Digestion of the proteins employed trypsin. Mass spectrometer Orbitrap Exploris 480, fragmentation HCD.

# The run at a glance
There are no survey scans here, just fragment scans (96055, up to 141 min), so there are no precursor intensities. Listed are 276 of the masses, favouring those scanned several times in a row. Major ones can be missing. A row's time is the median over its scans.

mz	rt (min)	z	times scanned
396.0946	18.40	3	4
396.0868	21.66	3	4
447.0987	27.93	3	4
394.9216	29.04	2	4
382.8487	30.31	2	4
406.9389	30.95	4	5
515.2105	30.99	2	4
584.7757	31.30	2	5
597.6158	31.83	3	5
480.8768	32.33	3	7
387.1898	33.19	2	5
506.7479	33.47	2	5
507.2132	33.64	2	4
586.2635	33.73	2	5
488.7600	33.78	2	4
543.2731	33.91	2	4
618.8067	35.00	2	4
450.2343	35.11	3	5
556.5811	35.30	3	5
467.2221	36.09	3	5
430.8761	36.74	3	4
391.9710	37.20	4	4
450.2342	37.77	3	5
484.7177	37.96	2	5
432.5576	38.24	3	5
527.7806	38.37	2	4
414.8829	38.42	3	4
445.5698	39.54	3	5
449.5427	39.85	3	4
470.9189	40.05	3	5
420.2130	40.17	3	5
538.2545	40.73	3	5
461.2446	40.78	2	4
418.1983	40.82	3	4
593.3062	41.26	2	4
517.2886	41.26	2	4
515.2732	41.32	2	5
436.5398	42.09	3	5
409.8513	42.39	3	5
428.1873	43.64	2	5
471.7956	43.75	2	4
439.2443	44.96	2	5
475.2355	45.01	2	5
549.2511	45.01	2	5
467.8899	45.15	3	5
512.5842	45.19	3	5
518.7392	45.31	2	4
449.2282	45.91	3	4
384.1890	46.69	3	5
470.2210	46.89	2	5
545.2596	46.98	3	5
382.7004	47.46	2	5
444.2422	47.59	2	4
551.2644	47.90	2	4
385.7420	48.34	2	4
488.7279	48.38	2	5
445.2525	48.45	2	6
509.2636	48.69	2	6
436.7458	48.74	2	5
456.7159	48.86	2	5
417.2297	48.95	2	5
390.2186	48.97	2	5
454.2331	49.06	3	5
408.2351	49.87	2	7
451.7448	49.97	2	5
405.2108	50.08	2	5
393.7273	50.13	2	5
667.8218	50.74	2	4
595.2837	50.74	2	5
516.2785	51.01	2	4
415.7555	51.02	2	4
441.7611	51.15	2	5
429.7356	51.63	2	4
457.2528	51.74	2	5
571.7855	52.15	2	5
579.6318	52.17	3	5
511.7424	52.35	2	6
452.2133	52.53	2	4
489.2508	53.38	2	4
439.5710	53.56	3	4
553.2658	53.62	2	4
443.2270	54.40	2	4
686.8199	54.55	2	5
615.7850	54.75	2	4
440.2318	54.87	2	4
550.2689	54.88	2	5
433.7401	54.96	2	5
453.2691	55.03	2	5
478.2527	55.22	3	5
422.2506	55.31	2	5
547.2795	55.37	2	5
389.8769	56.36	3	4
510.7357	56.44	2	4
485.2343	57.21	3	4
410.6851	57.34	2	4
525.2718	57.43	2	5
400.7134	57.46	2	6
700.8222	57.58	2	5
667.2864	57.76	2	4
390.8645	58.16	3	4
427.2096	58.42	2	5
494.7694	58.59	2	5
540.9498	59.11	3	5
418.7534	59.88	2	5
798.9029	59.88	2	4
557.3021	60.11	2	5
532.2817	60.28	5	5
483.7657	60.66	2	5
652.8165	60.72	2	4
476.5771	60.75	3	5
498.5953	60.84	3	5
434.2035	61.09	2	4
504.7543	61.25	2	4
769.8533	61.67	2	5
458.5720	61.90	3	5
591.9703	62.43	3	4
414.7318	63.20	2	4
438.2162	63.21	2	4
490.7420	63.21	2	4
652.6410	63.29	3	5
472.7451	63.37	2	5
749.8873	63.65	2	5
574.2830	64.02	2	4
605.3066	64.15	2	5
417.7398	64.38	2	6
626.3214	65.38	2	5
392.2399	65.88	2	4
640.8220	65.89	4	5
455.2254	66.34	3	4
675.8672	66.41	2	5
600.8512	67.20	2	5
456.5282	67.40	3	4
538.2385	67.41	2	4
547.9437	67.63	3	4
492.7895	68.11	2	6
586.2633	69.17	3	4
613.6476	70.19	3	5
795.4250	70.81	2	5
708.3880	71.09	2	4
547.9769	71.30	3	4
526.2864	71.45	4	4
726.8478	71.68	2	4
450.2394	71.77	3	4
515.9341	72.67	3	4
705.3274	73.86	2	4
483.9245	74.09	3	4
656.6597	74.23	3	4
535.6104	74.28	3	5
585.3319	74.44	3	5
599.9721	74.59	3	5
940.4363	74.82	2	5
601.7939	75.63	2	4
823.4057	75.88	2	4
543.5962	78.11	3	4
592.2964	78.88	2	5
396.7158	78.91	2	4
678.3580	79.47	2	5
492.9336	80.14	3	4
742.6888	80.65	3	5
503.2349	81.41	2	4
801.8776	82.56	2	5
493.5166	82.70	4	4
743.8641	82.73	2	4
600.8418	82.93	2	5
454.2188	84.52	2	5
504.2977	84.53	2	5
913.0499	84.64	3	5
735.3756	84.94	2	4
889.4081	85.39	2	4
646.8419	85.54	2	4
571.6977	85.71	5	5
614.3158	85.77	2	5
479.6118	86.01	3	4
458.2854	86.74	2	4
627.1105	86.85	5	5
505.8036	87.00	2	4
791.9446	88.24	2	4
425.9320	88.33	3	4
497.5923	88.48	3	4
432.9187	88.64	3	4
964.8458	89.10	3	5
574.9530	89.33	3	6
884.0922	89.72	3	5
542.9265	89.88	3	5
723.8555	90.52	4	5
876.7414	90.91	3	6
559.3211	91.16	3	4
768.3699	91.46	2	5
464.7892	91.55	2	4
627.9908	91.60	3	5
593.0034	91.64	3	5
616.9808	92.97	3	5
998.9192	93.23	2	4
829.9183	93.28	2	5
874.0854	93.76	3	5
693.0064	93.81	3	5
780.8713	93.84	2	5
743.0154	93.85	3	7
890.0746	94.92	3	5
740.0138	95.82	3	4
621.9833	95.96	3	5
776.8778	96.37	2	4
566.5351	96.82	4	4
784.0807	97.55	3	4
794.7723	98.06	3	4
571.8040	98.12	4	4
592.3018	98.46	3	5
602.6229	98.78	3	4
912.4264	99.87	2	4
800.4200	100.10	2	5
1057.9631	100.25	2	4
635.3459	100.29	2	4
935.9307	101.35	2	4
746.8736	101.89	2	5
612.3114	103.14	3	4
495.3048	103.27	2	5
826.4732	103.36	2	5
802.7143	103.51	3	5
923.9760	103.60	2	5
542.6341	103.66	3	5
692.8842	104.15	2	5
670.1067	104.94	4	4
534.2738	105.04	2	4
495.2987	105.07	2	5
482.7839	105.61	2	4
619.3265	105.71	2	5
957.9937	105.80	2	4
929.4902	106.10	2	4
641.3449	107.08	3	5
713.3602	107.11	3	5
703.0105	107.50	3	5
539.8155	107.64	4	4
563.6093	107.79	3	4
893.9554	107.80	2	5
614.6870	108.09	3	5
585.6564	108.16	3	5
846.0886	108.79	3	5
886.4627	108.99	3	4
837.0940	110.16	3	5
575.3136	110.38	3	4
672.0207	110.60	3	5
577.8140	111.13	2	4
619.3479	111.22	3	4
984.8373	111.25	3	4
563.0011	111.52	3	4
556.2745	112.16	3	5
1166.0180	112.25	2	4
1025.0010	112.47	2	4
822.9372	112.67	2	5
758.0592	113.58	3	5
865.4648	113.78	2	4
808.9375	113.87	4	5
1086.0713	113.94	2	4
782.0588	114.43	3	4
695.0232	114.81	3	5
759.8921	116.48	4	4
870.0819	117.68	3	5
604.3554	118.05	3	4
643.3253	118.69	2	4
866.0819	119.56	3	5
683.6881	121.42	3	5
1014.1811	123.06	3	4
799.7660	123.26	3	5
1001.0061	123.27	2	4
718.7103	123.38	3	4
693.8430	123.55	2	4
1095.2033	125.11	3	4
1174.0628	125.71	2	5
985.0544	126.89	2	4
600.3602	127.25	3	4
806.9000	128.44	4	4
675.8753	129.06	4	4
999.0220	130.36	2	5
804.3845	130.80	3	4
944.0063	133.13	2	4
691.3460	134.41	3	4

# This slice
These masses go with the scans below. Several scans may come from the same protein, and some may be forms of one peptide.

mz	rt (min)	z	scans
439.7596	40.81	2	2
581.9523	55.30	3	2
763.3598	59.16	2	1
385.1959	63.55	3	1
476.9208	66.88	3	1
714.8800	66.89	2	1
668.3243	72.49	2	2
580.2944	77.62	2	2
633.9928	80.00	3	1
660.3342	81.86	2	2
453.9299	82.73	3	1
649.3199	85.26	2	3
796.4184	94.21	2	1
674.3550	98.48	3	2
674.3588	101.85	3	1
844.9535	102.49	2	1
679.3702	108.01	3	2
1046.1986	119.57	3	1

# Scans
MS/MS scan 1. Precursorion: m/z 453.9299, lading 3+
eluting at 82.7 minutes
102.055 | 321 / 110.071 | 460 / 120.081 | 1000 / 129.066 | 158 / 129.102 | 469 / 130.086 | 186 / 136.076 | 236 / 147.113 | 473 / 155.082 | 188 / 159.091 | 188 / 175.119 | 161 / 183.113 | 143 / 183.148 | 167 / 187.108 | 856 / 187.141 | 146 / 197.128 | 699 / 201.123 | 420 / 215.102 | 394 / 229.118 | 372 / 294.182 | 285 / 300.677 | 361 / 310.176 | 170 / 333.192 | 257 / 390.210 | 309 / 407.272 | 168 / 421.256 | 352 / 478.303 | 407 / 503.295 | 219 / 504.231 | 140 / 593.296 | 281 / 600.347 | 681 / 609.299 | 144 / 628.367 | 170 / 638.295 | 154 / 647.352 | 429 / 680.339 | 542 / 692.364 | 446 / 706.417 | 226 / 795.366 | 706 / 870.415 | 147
Likeliest peptide: HAVLPELPLASGR
Assignment confidence: very high
Fragment assignments:
E immonium	102.055
H immonium	110.071
y1	175.119
y6^2	300.677
y4	390.210
b4	421.256
y5	503.295
y6	600.347
b6	647.352

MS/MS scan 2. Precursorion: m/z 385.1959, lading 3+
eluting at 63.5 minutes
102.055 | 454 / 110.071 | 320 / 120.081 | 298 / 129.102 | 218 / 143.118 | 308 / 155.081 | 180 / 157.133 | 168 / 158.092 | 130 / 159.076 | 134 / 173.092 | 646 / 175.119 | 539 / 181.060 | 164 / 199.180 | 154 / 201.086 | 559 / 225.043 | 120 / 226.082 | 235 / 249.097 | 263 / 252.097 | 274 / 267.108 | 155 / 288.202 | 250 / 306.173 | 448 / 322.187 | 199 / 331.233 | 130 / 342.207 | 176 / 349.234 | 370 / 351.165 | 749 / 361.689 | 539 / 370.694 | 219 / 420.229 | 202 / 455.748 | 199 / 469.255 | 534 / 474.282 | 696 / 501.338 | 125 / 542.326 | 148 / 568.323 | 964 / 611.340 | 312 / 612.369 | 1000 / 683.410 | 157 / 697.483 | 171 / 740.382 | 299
Likeliest peptide: ENAVEHWLR
Assignment confidence: very high
Fragment assignments:
a1	102.055
H immonium	110.071
y1-17	158.092
y1	175.119
b2-18	226.082
y2	288.202
y4^2	306.173
y5-18^2	361.689
y5^2	370.694
y6^2	420.229
y7^2	455.748
y3	474.282
y4	611.340
y5	740.382

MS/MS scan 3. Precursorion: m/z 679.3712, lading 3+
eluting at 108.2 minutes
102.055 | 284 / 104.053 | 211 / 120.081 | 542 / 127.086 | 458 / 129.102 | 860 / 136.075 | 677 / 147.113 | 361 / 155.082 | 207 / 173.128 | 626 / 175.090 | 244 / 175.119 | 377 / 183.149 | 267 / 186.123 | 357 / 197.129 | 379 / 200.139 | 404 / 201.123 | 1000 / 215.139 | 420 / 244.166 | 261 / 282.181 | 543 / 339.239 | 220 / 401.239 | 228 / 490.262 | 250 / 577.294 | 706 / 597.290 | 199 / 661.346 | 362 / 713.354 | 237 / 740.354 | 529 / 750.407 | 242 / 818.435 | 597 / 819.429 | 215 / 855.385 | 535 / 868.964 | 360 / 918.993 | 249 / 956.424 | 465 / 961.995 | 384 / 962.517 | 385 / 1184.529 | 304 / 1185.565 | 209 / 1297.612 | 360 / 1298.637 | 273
Likeliest peptide: ISVTPLKLDLTDYSVTDR
Assignment confidence: very high
Fragment assignments:
Y immonium	136.075
a2	173.128
y1	175.119
internal-LT-18	197.129
b2	201.123
internal-LT	215.139
b3-18	282.181
internal-PLK	339.239
b4	401.239
y4	490.262
y5	577.294
y12^2	713.354
y6	740.354
y14^2	818.435
y7	855.385
y15^2	868.964
y8	956.424
y17^2	961.995
y10	1184.529
y11	1297.612

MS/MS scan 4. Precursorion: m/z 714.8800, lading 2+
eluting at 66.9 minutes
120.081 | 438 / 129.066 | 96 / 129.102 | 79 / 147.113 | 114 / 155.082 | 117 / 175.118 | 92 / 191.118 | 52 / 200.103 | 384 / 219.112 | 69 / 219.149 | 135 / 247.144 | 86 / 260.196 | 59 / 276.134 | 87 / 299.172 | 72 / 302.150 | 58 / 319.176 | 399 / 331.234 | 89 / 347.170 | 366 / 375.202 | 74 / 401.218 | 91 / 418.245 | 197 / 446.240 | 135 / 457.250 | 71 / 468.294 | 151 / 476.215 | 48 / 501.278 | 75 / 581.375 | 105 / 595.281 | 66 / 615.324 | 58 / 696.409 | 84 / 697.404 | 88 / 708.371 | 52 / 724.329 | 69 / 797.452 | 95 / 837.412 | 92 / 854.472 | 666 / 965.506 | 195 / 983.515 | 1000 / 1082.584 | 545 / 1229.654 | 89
Likeliest peptide: AGAFVEGTDIHALK
Assignment confidence: very high
Fragment assignments:
F immonium	120.081
b2	129.066
y1-18	129.102
y1	147.113
internal-AF-28	191.118
b3	200.103
internal-AF	219.112
internal-FV-28	219.149
internal-FV	247.144
y2	260.196
internal-GAF	276.134
a4	319.176
y3	331.234
b4	347.170
internal-GAFV	375.202
a5	418.245
b5	446.240
y4	468.294
y5	581.375
y11^2	615.324
y6	696.409
y7	797.452
y8	854.472
y9-18	965.506
y9	983.515
y10	1082.584
y11	1229.654

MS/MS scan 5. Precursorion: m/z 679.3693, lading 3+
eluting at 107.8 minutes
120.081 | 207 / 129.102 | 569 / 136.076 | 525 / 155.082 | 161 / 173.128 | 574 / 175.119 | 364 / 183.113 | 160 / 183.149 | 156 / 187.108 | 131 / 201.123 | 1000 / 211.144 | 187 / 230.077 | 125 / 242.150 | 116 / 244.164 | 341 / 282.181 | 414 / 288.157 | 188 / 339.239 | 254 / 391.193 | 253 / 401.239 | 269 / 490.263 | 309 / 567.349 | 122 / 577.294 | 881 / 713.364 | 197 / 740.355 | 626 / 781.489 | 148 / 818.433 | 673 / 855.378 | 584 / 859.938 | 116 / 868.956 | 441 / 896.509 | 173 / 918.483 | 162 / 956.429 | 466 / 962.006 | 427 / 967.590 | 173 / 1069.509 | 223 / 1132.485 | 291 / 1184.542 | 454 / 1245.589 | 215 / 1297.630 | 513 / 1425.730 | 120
Same precursor as scan 3 and at about the same time. Recurring here: that scan's y7, y8, y10, y11, y12^2, y14^2, y15^2 and y17^2.
Likeliest peptide: ISVTPLKLDLTDYSVTDR
Assignment confidence: very high
Fragment assignments:
Y immonium	136.076
a2	173.128
y1	175.119
b2-18	183.113
internal-PL-28	183.149
internal-SV	187.108
b2	201.123
internal-PL	211.144
b3-18	282.181
internal-SVT	288.157
internal-PLK	339.239
y3	391.193
b4	401.239
y4	490.263
internal-PLKLD	567.349
y5	577.294
y12^2	713.364
y6	740.355
y14^2	818.433
y7	855.378
y15^2	868.956
y16^2	918.483
y8	956.429
y17^2	962.006
b9	967.590
y9	1069.509
y10	1184.542
y11	1297.630
y12	1425.730

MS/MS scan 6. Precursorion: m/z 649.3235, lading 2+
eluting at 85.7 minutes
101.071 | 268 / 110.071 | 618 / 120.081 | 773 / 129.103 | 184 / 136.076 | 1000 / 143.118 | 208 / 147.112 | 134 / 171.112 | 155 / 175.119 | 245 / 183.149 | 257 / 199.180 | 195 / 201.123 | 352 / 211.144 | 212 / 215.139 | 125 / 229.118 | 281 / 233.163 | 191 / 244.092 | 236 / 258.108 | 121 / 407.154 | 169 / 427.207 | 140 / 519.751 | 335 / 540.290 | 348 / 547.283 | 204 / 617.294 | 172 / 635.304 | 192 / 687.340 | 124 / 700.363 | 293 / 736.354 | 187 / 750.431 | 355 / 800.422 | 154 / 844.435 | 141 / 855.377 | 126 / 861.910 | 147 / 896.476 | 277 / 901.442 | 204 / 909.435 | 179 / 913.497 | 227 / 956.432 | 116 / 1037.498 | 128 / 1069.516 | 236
Relative to scan 5, this peptide measures about 738.45 Da lighter. Shared peaks include scan 5's y1, y7, y8 and y9.
Likeliest peptide: LDLTDYSVTDR
Assignment confidence: moderate
Fragment assignments:
Y immonium	136.076
y1	175.119
a2	201.123
b2	229.118
y7	855.377
y8	956.432
y9	1069.516

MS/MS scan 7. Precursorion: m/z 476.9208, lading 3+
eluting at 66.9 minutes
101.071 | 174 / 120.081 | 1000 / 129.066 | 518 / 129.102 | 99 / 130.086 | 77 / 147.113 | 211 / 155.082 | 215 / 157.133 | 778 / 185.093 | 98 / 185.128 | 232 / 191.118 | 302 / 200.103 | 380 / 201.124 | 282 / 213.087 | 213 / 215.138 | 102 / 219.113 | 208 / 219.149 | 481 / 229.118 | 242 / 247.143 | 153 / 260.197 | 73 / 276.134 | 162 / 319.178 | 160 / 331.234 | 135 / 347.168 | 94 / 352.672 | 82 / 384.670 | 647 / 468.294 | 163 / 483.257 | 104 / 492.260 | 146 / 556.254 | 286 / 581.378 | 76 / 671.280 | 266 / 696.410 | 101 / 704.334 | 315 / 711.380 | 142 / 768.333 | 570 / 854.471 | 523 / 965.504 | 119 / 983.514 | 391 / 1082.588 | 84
Same neutral mass as scan 4, in a different charge state and at about the same time. The peaks in common include that scan's y2, y3, y4, y5, y6, y8, y9 and y10.
Likeliest peptide: AGAFVEGTDIHALK
Assignment confidence: very high
Fragment assignments:
a2	101.071
F immonium	120.081
b2	129.066
y1-18	129.102
y1-17	130.086
y1	147.113
internal-AL-28	157.133
internal-AL	185.128
internal-AF-28	191.118
b3	200.103
internal-VE-28	201.124
internal-AF	219.113
internal-FV-28	219.149
internal-VE	229.118
internal-FV	247.143
y2	260.197
internal-GAF	276.134
a4	319.178
y3	331.234
b4	347.168
y4	468.294
y9-18^2	483.257
y9^2	492.260
y5	581.378
y6	696.410
y8	854.471
y9-18	965.504
y9	983.514
y10	1082.588

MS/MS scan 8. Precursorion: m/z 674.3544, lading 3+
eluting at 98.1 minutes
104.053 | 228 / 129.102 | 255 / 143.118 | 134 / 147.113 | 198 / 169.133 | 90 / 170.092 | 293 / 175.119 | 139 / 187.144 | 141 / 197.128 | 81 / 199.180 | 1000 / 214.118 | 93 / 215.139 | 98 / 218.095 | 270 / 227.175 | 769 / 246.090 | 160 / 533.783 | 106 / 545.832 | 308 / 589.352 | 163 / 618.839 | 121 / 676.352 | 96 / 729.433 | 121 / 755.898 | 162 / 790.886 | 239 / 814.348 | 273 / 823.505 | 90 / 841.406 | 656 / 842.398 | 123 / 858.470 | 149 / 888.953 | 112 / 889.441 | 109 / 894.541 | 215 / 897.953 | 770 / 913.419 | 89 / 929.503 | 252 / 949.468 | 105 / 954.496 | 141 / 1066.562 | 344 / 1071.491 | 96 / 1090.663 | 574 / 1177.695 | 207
Likeliest peptide: ILLTNDDGIHAEGLAALER
Assignment confidence: high
Fragment assignments:
y1	175.119
internal-LT-28	187.144
internal-LT-18	197.128
a2	199.180
internal-LT	215.139
b2	227.175
y10^2	533.783
y12^2	618.839
y13^2	676.352
y7	729.433
y15^2	790.886
y16^2	841.406
y8	858.470
y17-18^2	888.953
y17-17^2	889.441
y17^2	897.953
y9	929.503
y18^2	954.496
y10	1066.562

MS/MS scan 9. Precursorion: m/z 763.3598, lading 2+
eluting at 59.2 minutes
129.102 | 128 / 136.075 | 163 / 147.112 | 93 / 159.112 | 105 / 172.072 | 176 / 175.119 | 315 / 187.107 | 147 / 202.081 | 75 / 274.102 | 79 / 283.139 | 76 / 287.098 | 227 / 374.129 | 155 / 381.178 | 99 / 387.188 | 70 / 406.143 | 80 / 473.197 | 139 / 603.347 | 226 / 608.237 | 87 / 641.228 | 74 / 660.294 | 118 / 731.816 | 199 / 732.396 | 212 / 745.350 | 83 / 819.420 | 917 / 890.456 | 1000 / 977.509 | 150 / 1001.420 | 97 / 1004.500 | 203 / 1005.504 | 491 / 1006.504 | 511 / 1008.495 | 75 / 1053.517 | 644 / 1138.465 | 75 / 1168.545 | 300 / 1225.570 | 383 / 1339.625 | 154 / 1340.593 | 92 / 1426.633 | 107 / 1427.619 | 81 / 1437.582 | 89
Likeliest peptide: VSNGDYASESEVIR
Assignment confidence: very high
Fragment assignments:
Y immonium	136.075
a2	159.112
internal-NG	172.072
y1	175.119
b2	187.107
internal-SN	202.081
b3-18	283.139
internal-NGD	287.098
internal-SNGD	374.129
b5	473.197
y5	603.347
y6	732.396
y7	819.420
y8	890.456
y9	1053.517
y10	1168.545
y11	1225.570
y12	1339.625
y13	1426.633

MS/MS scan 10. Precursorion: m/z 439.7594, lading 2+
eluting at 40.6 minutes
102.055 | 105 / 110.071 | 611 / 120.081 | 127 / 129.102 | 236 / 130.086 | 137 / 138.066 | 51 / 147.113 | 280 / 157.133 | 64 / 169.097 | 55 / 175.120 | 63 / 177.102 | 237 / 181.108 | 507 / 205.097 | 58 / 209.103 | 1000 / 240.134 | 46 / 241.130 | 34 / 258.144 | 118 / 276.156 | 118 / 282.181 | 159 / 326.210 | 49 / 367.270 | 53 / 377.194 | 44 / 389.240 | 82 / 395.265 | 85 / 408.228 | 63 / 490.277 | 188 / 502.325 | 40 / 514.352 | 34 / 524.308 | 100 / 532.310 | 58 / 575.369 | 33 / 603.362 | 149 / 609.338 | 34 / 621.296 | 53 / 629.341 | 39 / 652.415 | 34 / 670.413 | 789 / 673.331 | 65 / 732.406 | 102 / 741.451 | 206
Likeliest peptide: HAPALLEK
Assignment confidence: very high
Fragment assignments:
E immonium	102.055
H immonium	110.071
y1-18	129.102
y1-17	130.086
y1	147.113
internal-AP	169.097
a2	181.108
b2	209.103
internal-APA	240.134
y2-18	258.144
y2	276.156
internal-PAL	282.181
b4	377.194
y3	389.240
internal-PALL	395.265
b5	490.277
y4	502.325
internal-PALLE	524.308
a6	575.369
b6	603.362
y6	670.413
b7	732.406
y7	741.451

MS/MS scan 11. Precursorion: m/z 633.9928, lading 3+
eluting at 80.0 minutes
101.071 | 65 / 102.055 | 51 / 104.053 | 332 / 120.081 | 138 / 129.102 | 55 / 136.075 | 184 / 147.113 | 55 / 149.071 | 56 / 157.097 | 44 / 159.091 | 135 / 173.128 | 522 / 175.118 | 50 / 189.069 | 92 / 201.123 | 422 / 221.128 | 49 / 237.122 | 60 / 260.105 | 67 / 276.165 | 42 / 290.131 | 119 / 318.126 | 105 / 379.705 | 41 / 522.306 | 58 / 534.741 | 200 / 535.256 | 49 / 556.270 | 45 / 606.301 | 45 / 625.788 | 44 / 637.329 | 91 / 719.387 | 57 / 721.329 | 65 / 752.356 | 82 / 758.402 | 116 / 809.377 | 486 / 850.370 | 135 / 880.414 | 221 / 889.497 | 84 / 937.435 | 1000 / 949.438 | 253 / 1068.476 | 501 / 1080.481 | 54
Likeliest peptide: unknown
Several fragments fit a peptide of similar m/z: SLMGAGDDFVTR (2+), giving y1 175.118, b2 201.123, y2 276.165, y4 522.306, y5 637.329, y6 752.356, y7 809.377, y8 880.414, y9 937.435, y10 1068.476

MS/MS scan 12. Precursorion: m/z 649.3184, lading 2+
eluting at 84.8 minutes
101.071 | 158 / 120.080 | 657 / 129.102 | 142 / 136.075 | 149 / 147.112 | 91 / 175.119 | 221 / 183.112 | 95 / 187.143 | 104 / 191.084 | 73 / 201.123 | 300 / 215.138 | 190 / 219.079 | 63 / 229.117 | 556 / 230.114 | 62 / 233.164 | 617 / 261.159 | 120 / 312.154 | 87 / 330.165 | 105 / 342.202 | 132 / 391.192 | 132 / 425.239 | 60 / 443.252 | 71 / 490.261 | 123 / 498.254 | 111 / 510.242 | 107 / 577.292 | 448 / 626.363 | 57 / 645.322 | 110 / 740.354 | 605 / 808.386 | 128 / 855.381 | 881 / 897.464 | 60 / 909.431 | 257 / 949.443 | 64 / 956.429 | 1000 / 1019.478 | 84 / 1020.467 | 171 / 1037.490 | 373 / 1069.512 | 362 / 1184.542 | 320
Against scan 5, this peptide measures about 738.46 Da lighter. Recurring here: scan 5's y3, y4, y5, y6, y7, y8, y9 and y10.
Likeliest peptide: LDLTDYSVTDR
Assignment confidence: very high
Fragment assignments:
Y immonium	136.075
y1	175.119
internal-LT-28	187.143
a2	201.123
internal-LT	215.138
b2	229.117
internal-DLT-18	312.154
internal-DLT	330.165
b3	342.202
y3	391.192
b4-18	425.239
b4	443.252
y4	490.261
y5	577.292
y6	740.354
y7	855.381
y8	956.429
y9	1069.512
y10	1184.542

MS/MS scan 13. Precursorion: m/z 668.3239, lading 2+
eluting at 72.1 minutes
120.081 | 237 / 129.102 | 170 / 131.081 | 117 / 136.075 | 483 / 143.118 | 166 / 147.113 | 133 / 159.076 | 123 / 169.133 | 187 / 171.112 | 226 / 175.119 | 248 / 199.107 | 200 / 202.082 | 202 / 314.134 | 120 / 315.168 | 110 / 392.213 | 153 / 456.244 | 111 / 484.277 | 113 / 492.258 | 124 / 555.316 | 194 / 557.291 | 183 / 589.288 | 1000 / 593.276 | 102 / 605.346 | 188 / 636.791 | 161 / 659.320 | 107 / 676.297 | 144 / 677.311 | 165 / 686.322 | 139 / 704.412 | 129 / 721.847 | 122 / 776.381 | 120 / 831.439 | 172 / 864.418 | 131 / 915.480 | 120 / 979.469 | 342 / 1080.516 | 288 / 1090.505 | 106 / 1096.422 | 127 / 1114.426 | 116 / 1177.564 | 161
Likeliest peptide: GTPTDC(+57.02)VIM(+15.99)GIR
Assignment confidence: very high
Fragment assignments:
a2	131.081
b2	159.076
y1	175.119
internal-PTD	314.134
y4	492.258
y10-64^2	557.291
y10^2	589.288
y5	605.346
precursor-18^2	659.320
y6	704.412
y8	979.469
y9	1080.516
y10	1177.564

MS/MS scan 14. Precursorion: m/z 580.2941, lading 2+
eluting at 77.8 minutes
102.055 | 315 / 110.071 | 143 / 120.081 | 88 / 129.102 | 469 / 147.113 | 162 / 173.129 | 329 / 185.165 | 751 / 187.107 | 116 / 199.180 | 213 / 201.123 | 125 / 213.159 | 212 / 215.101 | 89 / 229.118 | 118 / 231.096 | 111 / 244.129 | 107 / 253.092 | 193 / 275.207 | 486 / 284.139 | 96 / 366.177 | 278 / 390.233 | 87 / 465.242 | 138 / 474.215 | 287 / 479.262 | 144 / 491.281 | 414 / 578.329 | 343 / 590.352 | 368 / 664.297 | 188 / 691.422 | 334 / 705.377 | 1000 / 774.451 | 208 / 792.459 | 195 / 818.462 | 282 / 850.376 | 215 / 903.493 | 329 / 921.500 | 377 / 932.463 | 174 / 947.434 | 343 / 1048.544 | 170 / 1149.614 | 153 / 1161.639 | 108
Likeliest peptide: IVPWEVC(+57.02)EK
Assignment confidence: high
Fragment assignments:
E immonium	102.055
y1-18	129.102
y1	147.113
a2	185.165
b2	213.159
y7^2	474.215
y5	664.297
y6	850.376
y7	947.434
Probable co-eluting peptide: VIDHLLTEIDVTDKK (3+), giving y2 275.207, y3 390.233, b4 465.242, y4 491.281, b5 578.329, y5 590.352, y6 705.377, b7 792.459, y7 818.462, b8 921.500, b10 1149.614, y10 1161.639

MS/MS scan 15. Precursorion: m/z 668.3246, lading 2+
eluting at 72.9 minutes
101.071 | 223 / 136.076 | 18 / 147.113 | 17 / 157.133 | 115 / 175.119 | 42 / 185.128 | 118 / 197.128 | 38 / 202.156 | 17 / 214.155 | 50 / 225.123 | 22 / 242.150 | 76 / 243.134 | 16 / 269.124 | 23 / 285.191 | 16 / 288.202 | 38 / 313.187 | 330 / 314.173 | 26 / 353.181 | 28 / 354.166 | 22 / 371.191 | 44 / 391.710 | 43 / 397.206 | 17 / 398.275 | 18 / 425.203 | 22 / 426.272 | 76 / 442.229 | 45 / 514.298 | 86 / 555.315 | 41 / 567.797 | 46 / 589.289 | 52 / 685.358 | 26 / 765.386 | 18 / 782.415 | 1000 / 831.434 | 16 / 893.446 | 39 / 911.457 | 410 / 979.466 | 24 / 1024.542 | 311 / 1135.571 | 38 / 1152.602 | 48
The same precursor as scan 13. Recurring here: that scan's y1, y8 and y10^2.
Likeliest peptide: GTPTDC(+57.02)VIM(+15.99)GIR
Assignment confidence: high
Fragment assignments:
y1	175.119
y2	288.202
y10^2	589.289
y8	979.466
Probable co-eluting peptide: ALQIEPGNPEIR (2+), giving b2 185.128, b3 313.187, b4 426.272, y4 514.298, b5 555.315, y6 685.358, y7 782.415, y8 911.457, y9 1024.542, y10 1152.602

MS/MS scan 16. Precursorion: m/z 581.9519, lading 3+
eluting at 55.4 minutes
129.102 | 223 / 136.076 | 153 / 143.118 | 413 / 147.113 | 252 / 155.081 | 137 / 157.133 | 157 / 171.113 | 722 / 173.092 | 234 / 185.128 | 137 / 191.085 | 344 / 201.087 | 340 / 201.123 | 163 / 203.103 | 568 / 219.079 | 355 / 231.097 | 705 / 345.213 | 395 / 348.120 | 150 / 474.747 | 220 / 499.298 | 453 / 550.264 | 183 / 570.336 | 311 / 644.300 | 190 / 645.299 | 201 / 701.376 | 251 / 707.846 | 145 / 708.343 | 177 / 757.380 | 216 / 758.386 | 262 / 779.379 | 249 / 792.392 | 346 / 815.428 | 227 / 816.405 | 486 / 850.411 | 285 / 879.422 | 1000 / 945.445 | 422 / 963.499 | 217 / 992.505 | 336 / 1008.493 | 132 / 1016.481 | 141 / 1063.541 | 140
Likeliest peptide: TEVAATYDAYKADPTK
Assignment confidence: high
Fragment assignments:
y1-18	129.102
Y immonium	136.076
y1	147.113
a2	203.103
b2	231.097
y3	345.213
y13^2	707.846
y13^2 isotope	708.343
y14^2	757.380
y9	1008.493
Probable co-eluting peptide: M(+15.99)AEDMAPNLR (2+), giving b2 219.079, b3 348.120, y4 499.298, y5 570.336, y6 701.376, y7 816.405, y8 945.445, y9 1016.481

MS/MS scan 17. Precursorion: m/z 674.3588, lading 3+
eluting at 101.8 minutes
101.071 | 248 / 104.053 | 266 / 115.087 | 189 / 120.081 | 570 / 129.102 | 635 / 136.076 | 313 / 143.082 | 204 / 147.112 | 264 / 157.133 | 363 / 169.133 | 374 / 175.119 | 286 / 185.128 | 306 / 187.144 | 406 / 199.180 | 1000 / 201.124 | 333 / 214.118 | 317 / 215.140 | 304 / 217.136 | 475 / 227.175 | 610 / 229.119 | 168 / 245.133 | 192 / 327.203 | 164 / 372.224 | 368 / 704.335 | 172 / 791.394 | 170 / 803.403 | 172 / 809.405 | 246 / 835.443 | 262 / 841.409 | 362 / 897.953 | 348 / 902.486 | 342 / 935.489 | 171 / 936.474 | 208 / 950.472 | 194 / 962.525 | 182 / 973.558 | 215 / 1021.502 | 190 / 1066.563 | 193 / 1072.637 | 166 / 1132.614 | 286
Same precursor as scan 8, but 4 min later. The peaks in common include scan 8's b2, y1, y10, y16^2 and y17^2.
Likeliest peptide: ILLTNDDGIHAEGLAALER
Assignment confidence: low
Fragment assignments:
y1	175.119
a2	199.180
b2	227.175
y16^2	841.409
y17^2	897.953
y10	1066.563

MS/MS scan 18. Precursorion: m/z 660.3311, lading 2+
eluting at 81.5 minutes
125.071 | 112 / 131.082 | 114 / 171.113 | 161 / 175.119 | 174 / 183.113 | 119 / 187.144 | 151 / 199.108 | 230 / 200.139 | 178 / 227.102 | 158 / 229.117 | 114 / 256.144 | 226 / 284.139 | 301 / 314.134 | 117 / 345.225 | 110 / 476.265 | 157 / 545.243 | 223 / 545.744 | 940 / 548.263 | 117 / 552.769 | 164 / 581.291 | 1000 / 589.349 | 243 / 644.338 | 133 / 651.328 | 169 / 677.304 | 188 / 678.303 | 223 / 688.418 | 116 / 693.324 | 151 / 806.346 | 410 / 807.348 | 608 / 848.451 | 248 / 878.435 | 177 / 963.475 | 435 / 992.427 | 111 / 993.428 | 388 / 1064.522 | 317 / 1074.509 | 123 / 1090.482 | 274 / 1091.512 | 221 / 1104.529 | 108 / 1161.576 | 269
Relative to scan 13, this peptide measures about 15.99 Da lighter. The peaks in common include scan 13's y1. Shifted by that mass: that scan's y4 to 476.265, y5 to 589.349, y6 to 688.418, y8 to 963.475, y9 to 1064.522.
Likeliest peptide: GTPTDC(+57.02)VIMGIR
Assignment confidence: high
Fragment assignments:
a2	131.082
y1	175.119
internal-PTD	314.134
y3	345.225
y4	476.265
y10^2	581.291
y5	589.349
y6	688.418
y7	848.451
y8	963.475
y9	1064.522
y10	1161.576
Probable co-eluting peptide: LDPWEEVC(+57.02)NR (2+), giving b2 229.117, y4 548.263, y5 677.304, y6 806.346, y7 992.427

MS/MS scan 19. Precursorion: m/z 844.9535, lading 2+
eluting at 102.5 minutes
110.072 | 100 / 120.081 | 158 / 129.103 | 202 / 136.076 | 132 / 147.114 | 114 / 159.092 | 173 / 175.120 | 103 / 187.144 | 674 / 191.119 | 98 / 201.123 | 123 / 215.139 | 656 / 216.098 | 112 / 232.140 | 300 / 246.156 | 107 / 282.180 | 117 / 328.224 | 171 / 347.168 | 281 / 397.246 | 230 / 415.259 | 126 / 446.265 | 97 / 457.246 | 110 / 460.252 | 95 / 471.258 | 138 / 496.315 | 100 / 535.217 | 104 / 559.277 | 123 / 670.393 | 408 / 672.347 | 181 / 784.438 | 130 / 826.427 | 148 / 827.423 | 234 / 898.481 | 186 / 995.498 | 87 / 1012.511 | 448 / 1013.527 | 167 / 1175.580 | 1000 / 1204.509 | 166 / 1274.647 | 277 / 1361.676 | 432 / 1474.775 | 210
Likeliest peptide: TILSVYNNNPLIDGR
Assignment confidence: very high
Fragment assignments:
Y immonium	136.076
y1	175.120
a2	187.144
internal-LS	201.123
b2	215.139
y2	232.140
b3	328.224
y3	347.168
b4-18	397.246
b4	415.259
y4	460.252
b5-18	496.315
y6	670.393
y12-18^2	672.347
y7	784.438
y8	898.481
y9-17	995.498
y9	1012.511
y10	1175.580
y11	1274.647
y12	1361.676
y13	1474.775

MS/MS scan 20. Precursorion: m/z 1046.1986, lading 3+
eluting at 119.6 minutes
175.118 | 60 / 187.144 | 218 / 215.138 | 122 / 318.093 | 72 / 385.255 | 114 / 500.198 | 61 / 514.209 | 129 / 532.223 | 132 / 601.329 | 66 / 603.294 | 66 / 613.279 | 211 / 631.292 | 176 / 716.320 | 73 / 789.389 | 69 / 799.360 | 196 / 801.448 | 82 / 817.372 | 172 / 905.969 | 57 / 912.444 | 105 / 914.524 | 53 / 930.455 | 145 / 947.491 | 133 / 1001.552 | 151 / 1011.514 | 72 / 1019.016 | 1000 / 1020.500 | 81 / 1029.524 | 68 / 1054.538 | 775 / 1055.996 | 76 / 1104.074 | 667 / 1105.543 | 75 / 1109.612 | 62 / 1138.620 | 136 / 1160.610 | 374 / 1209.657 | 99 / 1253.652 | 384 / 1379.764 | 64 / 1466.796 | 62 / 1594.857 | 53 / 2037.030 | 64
Likeliest peptide: TLSDDVWIVAPETDQSGLAHSLSLSEPLR
Assignment confidence: very high
Fragment assignments:
y1	175.118
a2	187.144
b2	215.138
internal-SDD	318.093
y3	385.255
b5-18	514.209
b5	532.223
y5	601.329
a6	603.294
b6-18	613.279
b6	631.292
b7-18	799.360
y7	801.448
b7	817.372
y17^2	905.969
b8-18	912.444
y8	914.524
b8	930.455
y9	1001.552
b9-18	1011.514
y19^2	1019.016
b9	1029.524
y20^2	1054.538
y21^2	1104.074
y10	1138.620
y22^2	1160.610
y11	1209.657
y23^2	1253.652
y13	1379.764
y14	1466.796
y15	1594.857
y19	2037.030

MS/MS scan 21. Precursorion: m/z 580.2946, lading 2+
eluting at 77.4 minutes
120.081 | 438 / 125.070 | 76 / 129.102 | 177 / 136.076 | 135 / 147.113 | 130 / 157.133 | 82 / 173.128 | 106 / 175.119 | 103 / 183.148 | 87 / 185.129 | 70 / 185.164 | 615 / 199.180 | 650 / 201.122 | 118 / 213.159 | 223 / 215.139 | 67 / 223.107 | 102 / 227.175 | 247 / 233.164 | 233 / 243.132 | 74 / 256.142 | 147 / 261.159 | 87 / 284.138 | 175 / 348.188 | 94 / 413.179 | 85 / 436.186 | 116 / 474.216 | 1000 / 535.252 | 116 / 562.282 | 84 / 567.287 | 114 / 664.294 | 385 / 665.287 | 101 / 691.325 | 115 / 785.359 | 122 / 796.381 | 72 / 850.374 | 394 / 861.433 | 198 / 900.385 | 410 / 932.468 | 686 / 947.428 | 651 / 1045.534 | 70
Same precursor as scan 14 and at about the same time. Recurring here: that scan's b2, y1, y5, y6, y7 and y7^2.
Likeliest peptide: IVPWEVC(+57.02)EK
Assignment confidence: very high
Fragment assignments:
y1-18	129.102
y1	147.113
a2	185.164
b2	213.159
internal-PW-28	256.142
internal-PW	284.138
internal-PWE	413.179
y3	436.186
y7^2	474.216
y4	535.252
y5	664.294
y6	850.374
y7	947.428
Probable co-eluting peptide: LIAGLEDVSGGK (2+), giving b2 227.175, y4 348.188, y6 562.282, y7 691.325, y9 861.433, y10 932.468

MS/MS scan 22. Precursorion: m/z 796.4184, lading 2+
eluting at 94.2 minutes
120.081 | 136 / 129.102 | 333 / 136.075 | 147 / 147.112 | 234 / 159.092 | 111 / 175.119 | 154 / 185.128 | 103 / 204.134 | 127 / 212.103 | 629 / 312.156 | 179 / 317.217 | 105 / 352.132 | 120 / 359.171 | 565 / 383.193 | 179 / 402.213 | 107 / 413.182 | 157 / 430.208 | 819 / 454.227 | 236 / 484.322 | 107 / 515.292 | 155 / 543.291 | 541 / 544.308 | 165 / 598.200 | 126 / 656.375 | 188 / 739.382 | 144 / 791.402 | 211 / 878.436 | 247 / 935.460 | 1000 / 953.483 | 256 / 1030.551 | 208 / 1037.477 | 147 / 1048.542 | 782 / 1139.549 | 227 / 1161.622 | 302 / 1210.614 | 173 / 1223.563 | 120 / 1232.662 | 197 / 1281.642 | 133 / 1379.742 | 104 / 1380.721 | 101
Likeliest peptide: PNFAIIGSGAMGSAVAK selected as M+1
Assignment confidence: high
Fragment assignments:
F immonium	120.081
y1-18	129.102
y1	147.112
internal-AI	185.128
b2	212.103
y3	317.217
b3	359.171
a4	402.213
b4-17	413.182
b4	430.208
a5	515.292
b5	543.291
b6	656.375
y9	791.402
y10	878.436
y11	935.460
y12	1048.542
y13	1161.622
y14	1232.662
y15	1379.742

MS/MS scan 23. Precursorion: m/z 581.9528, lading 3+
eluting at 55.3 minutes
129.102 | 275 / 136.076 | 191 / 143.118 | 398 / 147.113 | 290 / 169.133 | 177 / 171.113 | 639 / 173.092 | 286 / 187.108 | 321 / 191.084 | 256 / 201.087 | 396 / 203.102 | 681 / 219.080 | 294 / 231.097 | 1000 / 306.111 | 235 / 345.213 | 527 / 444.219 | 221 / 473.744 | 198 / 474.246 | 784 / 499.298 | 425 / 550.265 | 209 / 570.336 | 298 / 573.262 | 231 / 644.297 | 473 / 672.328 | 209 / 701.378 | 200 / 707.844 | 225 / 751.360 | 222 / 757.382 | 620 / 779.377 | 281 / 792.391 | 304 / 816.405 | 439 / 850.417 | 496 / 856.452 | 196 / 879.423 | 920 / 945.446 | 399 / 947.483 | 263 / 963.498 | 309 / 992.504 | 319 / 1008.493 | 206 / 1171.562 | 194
The same precursor as scan 16 and at about the same time. Recurring here: that scan's b2, y1, y3, y9, y13^2 and y14^2.
Likeliest peptide: TEVAATYDAYKADPTK
Assignment confidence: high
Fragment assignments:
y1-18	129.102
Y immonium	136.076
y1	147.113
a2	203.102
b2	231.097
y3	345.213
y12^2	672.328
y13^2	707.844
y14^2	757.382
y9	1008.493
y10	1171.562
Probable co-eluting peptide: M(+15.99)AEDMAPNLR (2+), giving b2 219.080, y4 499.298, y5 570.336, y6 701.378, y7 816.405, y8 945.446

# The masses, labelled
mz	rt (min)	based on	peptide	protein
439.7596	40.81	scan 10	HAPALLEK	surE
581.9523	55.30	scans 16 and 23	TEVAATYDAYKADPTK	Type II toxin-antitoxin system ParD family antitoxin (Q1M396)
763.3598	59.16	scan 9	VSNGDYASESEVIR	Type II toxin-antitoxin system ParD family antitoxin (Q1M396)
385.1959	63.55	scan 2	ENAVEHWLR	Type II toxin-antitoxin system ParD family antitoxin (Q1M396)
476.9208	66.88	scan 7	AGAFVEGTDIHALK	surE
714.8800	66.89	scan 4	AGAFVEGTDIHALK	surE
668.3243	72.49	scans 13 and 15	GTPTDC(+57.02)VIM(+15.99)GIR	surE
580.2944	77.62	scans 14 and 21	IVPWEVC(+57.02)EK	surE
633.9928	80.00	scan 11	no label	-
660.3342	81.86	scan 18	GTPTDC(+57.02)VIMGIR	surE
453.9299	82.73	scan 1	HAVLPELPLASGR	MmcB family DNA repair protein (Q1MNA8)
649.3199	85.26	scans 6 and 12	LDLTDYSVTDR	surE
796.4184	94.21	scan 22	PNFAIIGSGAMGSAVAK selected as M+1	-
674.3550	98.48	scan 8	ILLTNDDGIHAEGLAALER	surE
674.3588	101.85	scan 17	ILLTNDDGIHAEGLAALER (uncertain)	surE, if the peptide is right
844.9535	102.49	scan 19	TILSVYNNNPLIDGR	MmcB family DNA repair protein (Q1MNA8)
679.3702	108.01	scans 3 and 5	ISVTPLKLDLTDYSVTDR	surE
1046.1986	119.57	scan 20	TLSDDVWIVAPETDQSGLAHSLSLSEPLR	surE

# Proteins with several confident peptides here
- Scans 1 and 19: 2 peptides of MmcB family DNA repair protein (RL0056, Q1MNA8, Rhizobium johnstonii). These scans cover residues 2-16 and 37-49 of its 164 residues.
- Scans 2, 9, 16 and 23: 3 peptides of Type II toxin-antitoxin system ParD family antitoxin (pRL120721, Q1M396, Rhizobium johnstonii). These scans cover residues 23-36 and 46-70 of its 93 residues.
- Scans 3, 4, 5, 7, 8, 10, 12, 13, 14, 15, 18, 20 and 21: 8 peptides of 5'-nucleotidase SurE (surE, Q1MHM1, Rhizobium johnstonii). These scans cover residues 3-21, 25-53, 66-77, 135-151, 212-225 and 229-246 of its 257 residues. Scans 6 and 17 may belong here too.